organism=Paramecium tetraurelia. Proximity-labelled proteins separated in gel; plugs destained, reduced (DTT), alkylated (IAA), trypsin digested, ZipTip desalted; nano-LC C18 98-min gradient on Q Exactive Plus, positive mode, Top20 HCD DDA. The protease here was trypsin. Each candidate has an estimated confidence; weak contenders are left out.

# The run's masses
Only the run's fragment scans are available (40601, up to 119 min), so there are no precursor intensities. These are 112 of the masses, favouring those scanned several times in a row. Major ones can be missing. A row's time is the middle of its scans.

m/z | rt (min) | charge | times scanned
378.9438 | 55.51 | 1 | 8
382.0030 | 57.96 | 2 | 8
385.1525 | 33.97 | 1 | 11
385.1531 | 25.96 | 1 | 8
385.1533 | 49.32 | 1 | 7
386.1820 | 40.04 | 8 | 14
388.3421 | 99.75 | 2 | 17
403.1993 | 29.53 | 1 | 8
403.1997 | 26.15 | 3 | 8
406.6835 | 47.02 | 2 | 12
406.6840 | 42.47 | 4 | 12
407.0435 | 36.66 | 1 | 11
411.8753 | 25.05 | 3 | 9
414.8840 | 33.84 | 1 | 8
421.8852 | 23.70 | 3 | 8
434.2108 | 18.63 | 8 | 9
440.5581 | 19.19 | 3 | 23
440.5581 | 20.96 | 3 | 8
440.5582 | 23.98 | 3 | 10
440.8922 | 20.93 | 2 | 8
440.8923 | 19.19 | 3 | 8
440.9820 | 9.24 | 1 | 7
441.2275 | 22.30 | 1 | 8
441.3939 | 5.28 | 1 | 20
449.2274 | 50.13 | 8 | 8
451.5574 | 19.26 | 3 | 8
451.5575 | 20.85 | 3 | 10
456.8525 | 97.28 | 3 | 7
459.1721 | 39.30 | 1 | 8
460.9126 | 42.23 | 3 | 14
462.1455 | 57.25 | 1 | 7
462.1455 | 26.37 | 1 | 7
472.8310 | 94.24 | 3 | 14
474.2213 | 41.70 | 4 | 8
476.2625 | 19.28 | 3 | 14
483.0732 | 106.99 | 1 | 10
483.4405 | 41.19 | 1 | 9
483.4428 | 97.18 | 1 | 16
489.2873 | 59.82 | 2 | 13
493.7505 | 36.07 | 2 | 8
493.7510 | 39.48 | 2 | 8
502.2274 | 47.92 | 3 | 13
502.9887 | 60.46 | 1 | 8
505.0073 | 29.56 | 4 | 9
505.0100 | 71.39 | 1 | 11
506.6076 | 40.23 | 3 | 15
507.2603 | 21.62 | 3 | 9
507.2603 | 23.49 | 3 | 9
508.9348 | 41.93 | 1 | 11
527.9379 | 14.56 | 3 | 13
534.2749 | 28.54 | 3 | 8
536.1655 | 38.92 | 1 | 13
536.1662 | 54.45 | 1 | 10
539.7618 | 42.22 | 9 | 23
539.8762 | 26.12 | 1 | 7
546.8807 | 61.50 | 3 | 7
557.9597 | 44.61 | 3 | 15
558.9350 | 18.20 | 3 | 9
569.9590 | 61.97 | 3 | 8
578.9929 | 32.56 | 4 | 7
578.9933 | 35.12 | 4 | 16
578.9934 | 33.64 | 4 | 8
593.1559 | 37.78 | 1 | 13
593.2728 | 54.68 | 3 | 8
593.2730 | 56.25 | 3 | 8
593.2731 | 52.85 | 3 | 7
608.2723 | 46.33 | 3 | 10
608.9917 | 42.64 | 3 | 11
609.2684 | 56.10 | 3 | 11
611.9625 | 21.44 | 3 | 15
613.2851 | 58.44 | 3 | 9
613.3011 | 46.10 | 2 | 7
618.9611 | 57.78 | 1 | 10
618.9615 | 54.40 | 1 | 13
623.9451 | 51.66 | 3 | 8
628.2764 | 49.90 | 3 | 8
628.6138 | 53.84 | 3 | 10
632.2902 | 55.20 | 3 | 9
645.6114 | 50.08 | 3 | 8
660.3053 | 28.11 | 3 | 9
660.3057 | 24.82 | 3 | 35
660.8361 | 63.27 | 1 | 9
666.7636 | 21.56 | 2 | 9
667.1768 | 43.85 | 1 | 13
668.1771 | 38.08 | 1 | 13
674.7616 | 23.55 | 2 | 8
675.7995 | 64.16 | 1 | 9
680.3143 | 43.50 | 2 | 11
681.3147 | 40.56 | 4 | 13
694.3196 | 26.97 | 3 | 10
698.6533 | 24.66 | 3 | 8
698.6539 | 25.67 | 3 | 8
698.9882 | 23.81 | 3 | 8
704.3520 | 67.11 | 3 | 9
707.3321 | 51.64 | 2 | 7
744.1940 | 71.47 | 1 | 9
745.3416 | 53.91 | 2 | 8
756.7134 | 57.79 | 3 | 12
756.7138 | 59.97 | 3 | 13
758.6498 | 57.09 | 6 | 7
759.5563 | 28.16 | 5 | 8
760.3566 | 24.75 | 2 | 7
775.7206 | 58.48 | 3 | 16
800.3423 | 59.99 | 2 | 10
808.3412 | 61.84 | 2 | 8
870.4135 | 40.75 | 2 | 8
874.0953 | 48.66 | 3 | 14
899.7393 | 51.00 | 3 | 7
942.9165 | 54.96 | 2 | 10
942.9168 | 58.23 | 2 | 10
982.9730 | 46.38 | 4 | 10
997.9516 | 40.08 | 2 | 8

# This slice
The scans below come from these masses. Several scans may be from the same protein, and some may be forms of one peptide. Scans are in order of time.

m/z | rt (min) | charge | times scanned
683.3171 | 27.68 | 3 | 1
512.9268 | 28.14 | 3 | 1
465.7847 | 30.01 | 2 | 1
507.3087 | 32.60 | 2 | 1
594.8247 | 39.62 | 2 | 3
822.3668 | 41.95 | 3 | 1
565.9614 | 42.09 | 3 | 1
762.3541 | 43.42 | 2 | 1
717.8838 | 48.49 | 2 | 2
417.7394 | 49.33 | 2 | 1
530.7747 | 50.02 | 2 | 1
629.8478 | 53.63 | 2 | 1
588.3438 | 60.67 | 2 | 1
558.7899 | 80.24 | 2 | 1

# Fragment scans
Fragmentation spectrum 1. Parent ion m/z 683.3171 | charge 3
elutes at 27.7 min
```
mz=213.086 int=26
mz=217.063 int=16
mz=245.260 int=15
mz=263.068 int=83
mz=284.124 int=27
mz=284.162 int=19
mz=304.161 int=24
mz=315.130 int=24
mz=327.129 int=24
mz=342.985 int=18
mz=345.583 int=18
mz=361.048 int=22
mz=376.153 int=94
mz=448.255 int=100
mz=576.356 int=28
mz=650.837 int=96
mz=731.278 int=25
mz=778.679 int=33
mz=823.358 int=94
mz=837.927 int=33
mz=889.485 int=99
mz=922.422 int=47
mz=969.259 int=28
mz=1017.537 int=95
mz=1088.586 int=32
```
Peptide: M(ox)DIEENPDAGAGQQKPGFK (prob. 90%)
Fragment annotation:
internal PD	213.086
b2	263.068
internal PDA	284.124
internal DAGA	315.130
internal NPD	327.129
b3	376.153
y4	448.255
y5	576.356
y13 2+	650.837
y8	889.485
y10	1017.537
y11	1088.586

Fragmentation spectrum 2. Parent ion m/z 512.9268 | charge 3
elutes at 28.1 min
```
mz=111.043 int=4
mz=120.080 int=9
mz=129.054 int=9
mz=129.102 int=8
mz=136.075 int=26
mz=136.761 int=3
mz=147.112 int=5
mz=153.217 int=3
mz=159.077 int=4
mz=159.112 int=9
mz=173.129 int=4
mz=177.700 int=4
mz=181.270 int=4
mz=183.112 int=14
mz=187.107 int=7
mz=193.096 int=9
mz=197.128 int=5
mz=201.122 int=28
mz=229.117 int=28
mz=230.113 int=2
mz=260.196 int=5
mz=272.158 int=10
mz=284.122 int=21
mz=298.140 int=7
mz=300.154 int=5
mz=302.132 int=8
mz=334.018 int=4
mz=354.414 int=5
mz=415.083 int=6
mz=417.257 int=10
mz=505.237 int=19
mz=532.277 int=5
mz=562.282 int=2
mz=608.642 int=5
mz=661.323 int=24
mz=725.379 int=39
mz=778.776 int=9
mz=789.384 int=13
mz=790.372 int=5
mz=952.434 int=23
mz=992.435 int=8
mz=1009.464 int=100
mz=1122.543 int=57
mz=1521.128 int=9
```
Peptide: IDSVIGYQEDNRK (prob. 50%); or IDSVLGYQEDNRK (prob. 50%)
Mass alone cannot separate the I and L versions.
Fragment annotation for the first candidate:
y1-H2O	129.102
Y immonium	136.075
y1	147.112
internal SV-CO	159.112
internal SV	187.107
a2	201.122
b2	229.117
internal DSV-H2O	284.122
b3-H2O	298.140
internal DSV	302.132
y3	417.257
y8 2+	505.237
y4	532.277
y5	661.323
y6	789.384
y7	952.434
y8-NH3	992.435
y8	1009.464
y9	1122.543

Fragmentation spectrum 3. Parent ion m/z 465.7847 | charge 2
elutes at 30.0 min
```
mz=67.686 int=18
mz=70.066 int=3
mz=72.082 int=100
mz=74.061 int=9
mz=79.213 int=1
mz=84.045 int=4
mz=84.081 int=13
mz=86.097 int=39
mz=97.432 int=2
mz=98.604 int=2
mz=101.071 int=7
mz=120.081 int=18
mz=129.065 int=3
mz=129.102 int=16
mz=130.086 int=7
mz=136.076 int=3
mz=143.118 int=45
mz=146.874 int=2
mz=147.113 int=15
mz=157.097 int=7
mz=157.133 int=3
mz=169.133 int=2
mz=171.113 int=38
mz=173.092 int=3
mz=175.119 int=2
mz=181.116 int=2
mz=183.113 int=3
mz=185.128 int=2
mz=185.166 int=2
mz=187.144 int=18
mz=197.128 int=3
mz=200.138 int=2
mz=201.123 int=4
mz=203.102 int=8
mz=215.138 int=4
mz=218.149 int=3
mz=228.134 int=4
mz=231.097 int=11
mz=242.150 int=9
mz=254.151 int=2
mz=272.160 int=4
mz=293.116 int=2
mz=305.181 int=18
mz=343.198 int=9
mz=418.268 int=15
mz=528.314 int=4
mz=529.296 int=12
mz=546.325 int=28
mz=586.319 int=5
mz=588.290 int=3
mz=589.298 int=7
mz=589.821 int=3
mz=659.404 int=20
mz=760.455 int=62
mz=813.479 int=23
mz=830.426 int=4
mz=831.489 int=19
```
Peptide: VATIQLSAK (prob. 99%)
Fragment annotation:
V immonium	72.082
T immonium	74.061
Q-NH3 immonium	84.045
K-NH3 immonium	84.081
L/I immonium	86.097
Q immonium	101.071
y1-H2O	129.102
y1-NH3	130.086
a2	143.118
y1	147.113
b2	171.113
internal AT	173.092
internal TI-CO	187.144
internal TI-H2O	197.128
y2-H2O	200.138
y2-NH3	201.123
internal TI	215.138
y2	218.149
internal IQ	242.150
b3-H2O	254.151
b3	272.160
y3	305.181
internal TIQ	343.198
y4	418.268
y5-H2O	528.314
y5-NH3	529.296
y5	546.325
y6	659.404
y7	760.455
y8-H2O	813.479
y8	831.489

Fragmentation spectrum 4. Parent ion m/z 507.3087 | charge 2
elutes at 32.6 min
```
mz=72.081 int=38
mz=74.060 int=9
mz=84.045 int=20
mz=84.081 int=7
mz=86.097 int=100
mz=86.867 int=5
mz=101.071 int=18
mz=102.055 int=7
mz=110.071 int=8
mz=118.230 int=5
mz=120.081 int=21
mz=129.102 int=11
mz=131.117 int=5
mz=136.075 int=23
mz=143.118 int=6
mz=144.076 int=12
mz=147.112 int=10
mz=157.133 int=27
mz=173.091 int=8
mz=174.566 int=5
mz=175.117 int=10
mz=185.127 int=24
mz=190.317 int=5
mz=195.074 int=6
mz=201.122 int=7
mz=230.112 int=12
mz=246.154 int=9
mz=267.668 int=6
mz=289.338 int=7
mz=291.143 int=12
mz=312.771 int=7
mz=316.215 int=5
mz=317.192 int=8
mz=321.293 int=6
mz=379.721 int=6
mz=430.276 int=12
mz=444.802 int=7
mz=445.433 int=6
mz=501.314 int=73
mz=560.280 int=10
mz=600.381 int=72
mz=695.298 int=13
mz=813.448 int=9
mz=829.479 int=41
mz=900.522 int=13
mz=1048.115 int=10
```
Peptide: IATQVALAAR (prob. 99%)
Fragment annotation:
V immonium	72.081
T immonium	74.060
Q-NH3 immonium	84.045
L/I immonium	86.097
Q immonium	101.071
a2	157.133
internal AT	173.091
y1	175.117
b2	185.127
internal TQ	230.112
y2	246.154
y3	317.192
y4	430.276
y5	501.314
y6	600.381
y8	829.479
y9	900.522

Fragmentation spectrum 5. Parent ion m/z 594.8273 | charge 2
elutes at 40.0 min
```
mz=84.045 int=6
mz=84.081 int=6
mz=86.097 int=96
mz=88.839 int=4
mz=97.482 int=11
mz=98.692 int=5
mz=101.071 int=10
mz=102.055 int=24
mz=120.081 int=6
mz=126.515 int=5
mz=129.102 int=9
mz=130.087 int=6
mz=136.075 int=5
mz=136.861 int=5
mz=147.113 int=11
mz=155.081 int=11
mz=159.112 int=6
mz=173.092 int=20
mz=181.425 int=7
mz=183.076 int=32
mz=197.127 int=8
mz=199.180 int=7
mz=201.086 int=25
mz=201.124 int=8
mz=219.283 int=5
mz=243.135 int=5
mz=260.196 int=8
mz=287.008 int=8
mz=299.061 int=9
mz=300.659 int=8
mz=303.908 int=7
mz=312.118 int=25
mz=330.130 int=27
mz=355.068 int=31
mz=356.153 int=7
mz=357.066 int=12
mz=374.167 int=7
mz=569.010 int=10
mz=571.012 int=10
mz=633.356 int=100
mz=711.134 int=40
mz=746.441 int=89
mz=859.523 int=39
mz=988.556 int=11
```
Peptide: EAEILSNTAIK (prob. 99%)
Fragment annotation:
E-H2O immonium	84.045
K-NH3 immonium	84.081
L/I immonium	86.097
a1	102.055
y1-H2O	129.102
y1-NH3	130.087
y1	147.113
a2	173.092
b2-H2O	183.076
b2	201.086
internal LS	201.124
internal EI	243.135
y2	260.196
b3-H2O	312.118
b3	330.130
internal SNTA	374.167
y6	633.356
y7	746.441
y8	859.523
y9	988.556

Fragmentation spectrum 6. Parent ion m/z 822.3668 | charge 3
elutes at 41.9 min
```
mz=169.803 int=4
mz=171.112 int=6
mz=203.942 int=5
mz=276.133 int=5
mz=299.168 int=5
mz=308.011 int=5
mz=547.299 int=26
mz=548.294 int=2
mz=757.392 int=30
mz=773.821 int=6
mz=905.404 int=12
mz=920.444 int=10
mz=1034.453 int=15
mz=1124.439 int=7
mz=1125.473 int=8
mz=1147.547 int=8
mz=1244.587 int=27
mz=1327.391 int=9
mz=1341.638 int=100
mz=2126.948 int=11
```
Peptide: FQM(ox)KEEEGEPPIEDNEPFQR (prob. 90%)
Fragment annotation:
b2	276.133
y4	547.299
y7	905.404
y8	1034.453
b9	1124.439
y9	1147.547
y10	1244.587
y11	1341.638

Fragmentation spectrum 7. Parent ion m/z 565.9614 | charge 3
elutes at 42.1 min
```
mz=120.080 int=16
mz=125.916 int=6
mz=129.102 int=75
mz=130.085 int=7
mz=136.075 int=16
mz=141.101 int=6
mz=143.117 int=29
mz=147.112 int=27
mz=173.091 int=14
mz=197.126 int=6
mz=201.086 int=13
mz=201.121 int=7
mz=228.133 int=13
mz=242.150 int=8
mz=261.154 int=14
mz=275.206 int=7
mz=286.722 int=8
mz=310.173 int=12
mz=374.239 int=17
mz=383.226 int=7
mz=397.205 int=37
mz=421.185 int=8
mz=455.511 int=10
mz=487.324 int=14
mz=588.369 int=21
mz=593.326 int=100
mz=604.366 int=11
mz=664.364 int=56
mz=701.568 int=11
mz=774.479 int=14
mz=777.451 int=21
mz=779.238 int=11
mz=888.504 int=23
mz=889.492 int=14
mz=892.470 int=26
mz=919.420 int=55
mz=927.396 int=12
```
Peptide: VGPGHENIDIAPVSYK (prob. 90%)
Fragment annotation:
a2	129.102
y1-NH3	130.085
Y immonium	136.075
y1	147.112
internal PV	197.126
internal NI	228.133
y2	310.173
y3	397.205
y5	593.326
y6	664.364
y7	777.451
y8	892.470
b9	919.420
Probable second peptide in the scan: AGLNSVTIINK, 2+, precursor 565.33. Ions: b3 242.150, y2 261.154, y3 374.239, y4 487.324, y5 588.369, y8 888.504

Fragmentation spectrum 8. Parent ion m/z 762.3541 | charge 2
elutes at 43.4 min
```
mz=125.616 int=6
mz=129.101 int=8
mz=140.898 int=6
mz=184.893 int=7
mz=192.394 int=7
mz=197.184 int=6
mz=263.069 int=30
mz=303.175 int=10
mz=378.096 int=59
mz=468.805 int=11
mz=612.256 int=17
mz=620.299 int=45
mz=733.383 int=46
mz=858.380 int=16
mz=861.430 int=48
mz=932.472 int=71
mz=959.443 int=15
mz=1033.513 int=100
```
Peptide: M(ox)DDLTAQISTEAGR (prob. 99%)
Fragment annotation:
b2	263.069
y3	303.175
b3	378.096
y6	620.299
y7	733.383
y8	861.430
y9	932.472
y10	1033.513

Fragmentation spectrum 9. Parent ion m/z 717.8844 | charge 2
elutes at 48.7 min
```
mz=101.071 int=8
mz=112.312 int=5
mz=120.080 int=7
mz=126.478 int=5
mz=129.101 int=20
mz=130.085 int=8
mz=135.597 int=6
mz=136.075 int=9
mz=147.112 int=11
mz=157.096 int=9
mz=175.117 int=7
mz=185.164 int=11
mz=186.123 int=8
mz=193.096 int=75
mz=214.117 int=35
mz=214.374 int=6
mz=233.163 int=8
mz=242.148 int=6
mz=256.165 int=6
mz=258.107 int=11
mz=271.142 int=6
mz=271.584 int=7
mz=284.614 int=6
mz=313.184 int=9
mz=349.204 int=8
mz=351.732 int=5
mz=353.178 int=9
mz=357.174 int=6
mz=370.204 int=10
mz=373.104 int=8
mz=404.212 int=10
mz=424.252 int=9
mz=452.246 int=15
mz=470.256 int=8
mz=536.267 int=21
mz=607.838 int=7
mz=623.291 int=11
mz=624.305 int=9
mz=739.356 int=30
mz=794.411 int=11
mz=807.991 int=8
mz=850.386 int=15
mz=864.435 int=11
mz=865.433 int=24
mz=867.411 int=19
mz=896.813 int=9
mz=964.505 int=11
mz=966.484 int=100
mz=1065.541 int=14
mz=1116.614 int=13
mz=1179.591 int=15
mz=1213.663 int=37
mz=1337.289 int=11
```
Peptide: GVVNVVQGGFETTK (prob. 99%)
Fragment annotation:
Q immonium	101.071
F immonium	120.080
a2	129.101
y1-NH3	130.085
y1	147.112
b2	157.096
b3	256.165
internal VVN	313.184
y3	349.204
b4-NH3	353.178
b4	370.204
b5-NH3	452.246
y7	739.356
y8-NH3	850.386
y8	867.411
y9	966.484
y10	1065.541
y11	1179.591

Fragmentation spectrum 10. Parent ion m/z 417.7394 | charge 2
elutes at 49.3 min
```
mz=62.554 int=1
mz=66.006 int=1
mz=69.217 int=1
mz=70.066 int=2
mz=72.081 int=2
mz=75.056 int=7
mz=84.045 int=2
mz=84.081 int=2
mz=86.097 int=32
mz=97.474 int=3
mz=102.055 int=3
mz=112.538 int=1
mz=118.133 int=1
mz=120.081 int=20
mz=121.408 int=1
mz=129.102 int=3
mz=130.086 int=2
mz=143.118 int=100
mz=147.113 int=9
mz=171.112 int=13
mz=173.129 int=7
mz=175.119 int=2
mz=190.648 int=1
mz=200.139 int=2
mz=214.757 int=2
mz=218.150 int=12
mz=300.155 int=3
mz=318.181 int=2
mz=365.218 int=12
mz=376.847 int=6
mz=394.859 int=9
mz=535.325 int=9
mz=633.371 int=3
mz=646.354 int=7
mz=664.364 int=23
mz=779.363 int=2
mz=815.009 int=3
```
Peptide: GIEGLFAK (prob. 85%); or anything else (prob. 15%)
Fragment annotation:
E-H2O immonium	84.045
K-NH3 immonium	84.081
L/I immonium	86.097
E immonium	102.055
F immonium	120.081
y1-H2O	129.102
y1-NH3	130.086
a2	143.118
y1	147.113
b2	171.112
y2-H2O	200.139
y2	218.150
b3	300.155
internal GLF	318.181
y3	365.218
y5	535.325
y6-H2O	646.354
y6	664.364

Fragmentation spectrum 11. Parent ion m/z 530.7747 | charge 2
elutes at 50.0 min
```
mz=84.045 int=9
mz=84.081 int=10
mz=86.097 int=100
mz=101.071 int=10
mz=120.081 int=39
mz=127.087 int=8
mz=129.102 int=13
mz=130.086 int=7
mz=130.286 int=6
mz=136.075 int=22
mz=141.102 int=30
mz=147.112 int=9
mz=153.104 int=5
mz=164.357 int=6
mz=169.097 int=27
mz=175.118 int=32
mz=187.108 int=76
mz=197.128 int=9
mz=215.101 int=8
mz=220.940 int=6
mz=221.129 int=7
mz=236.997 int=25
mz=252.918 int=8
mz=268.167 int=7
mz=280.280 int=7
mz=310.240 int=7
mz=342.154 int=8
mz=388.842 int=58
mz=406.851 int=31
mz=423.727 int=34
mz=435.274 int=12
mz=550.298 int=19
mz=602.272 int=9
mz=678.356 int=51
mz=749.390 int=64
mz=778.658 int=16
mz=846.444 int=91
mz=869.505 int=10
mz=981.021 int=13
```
Peptide: DVPAQDFIR (prob. 99%)
Fragment annotation:
Q-NH3 immonium	84.045
L/I immonium	86.097
Q immonium	101.071
F immonium	120.081
internal PA-CO	141.102
internal PA	169.097
y1	175.118
a2	187.108
internal VP	197.128
b2	215.101
internal VPA	268.167
y7 2+	423.727
y3	435.274
y4	550.298
y5	678.356
y6	749.390
y7	846.444

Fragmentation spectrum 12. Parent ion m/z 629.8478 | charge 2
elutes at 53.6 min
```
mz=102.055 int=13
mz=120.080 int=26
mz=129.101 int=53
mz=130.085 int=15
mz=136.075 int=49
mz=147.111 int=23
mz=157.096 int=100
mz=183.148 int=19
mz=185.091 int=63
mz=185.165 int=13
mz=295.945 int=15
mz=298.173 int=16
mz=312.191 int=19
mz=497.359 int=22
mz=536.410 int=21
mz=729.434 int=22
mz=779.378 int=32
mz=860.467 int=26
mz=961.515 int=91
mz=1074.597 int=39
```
Peptide: SPLTDEVVGITK (prob. 90%)
Fragment annotation:
E immonium	102.055
y1-H2O	129.101
y1-NH3	130.085
y1	147.111
a2	157.096
b2	185.091
b3	298.173
internal PLT	312.191
y8	860.467
y9	961.515
y10	1074.597

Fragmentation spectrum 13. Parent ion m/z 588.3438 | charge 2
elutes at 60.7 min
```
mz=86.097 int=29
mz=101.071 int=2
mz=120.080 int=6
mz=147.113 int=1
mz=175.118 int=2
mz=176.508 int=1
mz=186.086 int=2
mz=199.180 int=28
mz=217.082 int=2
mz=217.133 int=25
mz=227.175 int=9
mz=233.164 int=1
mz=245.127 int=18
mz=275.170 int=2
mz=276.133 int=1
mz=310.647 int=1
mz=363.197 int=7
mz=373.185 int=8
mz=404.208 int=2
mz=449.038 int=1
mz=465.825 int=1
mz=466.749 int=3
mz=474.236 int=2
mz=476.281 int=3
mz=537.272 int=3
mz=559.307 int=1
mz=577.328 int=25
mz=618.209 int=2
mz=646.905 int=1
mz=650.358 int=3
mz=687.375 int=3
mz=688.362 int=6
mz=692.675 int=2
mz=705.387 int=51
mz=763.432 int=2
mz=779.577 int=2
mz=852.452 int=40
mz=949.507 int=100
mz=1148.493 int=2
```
Peptide: ILPFQTLTSR (prob. 99%)
Fragment annotation:
L/I immonium	86.097
Q immonium	101.071
F immonium	120.080
y1	175.118
a2	199.180
internal PF-CO	217.133
b2	227.175
internal PF	245.127
internal FQ	276.133
y3	363.197
internal PFQ	373.185
y8-NH3 2+	466.749
internal PFQT	474.236
y4	476.281
y5	577.328
y6-H2O	687.375
y6-NH3	688.362
y6	705.387
y7	852.452
y8	949.507

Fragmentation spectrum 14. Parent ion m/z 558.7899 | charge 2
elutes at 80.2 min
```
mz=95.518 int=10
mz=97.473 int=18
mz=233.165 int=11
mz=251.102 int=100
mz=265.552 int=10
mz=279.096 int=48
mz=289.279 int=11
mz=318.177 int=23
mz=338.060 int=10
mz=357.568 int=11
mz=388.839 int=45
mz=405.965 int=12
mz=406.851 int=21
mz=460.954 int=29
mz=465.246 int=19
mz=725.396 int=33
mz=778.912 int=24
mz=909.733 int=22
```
Peptide: DYLFLFNGK (prob. 90%)
Fragment annotation:
a2	251.102
b2	279.096
y3	318.177
y4	465.246
y6	725.396

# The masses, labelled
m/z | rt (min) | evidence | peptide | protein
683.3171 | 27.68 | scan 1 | M(ox)DIEENPDAGAGQQKPGFK | KOW domain-containing protein (A0D4Q4)
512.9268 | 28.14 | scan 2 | IDSVIGYQEDNRK (I or L uncertain) | Uncharacterized protein (A0E8M7)
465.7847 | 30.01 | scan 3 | VATIQLSAK | KOW domain-containing protein (A0D4Q4)
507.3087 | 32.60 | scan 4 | IATQVALAAR | 40S ribosomal protein S19 (A0CH22)
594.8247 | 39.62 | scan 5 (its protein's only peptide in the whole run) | EAEILSNTAIK | HTH myb-type domain-containing protein (A0C3U7) (rests on one peptide)
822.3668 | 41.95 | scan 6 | FQM(ox)KEEEGEPPIEDNEPFQR | KOW domain-containing protein (A0D4Q4)
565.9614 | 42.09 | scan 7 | VGPGHENIDIAPVSYK | methylmalonate-semialdehyde dehydrogenase (CoA acylating) (A0CZZ4)
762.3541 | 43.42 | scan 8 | M(ox)DDLTAQISTEAGR | KOW domain-containing protein (A0D4Q4)
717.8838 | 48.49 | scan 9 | GVVNVVQGGFETTK | methylmalonate-semialdehyde dehydrogenase (CoA acylating) (A0CZZ4)
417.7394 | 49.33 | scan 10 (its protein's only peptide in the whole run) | GIEGLFAK | Dihydrolipoyl dehydrogenase (A0EDJ6) (rests on one peptide)
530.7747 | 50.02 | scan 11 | DVPAQDFIR | 40S ribosomal protein S19 (A0CH22)
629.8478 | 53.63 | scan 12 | SPLTDEVVGITK | methylmalonate-semialdehyde dehydrogenase (CoA acylating) (A0CZZ4)
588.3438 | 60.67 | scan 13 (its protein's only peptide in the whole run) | ILPFQTLTSR | DNA ligase 1 (A0EA99) (rests on one peptide)
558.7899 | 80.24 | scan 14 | DYLFLFNGK | KOW domain-containing protein (A0D4Q4)

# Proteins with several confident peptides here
- Scans 1, 3, 6, 8 and 14: 5 peptides of KOW domain-containing protein (GSPATT00013468001, A0D4Q4). These scans cover residues 302-321, 519-532, 551-569, 656-664 and 732-740 of its 806 residues.
- Scans 4 and 11: 2 peptides of 40S ribosomal protein S19 (GSPATT00007529001, A0CH22). These scans cover residues 60-68 and 187-196 of its 197 residues.
- Scans 7, 9 and 12: 3 peptides of methylmalonate-semialdehyde dehydrogenase (CoA acylating) (GSPATT00011935001, A0CZZ4). These scans cover residues 38-49, 210-223 and 322-337 of its 509 residues.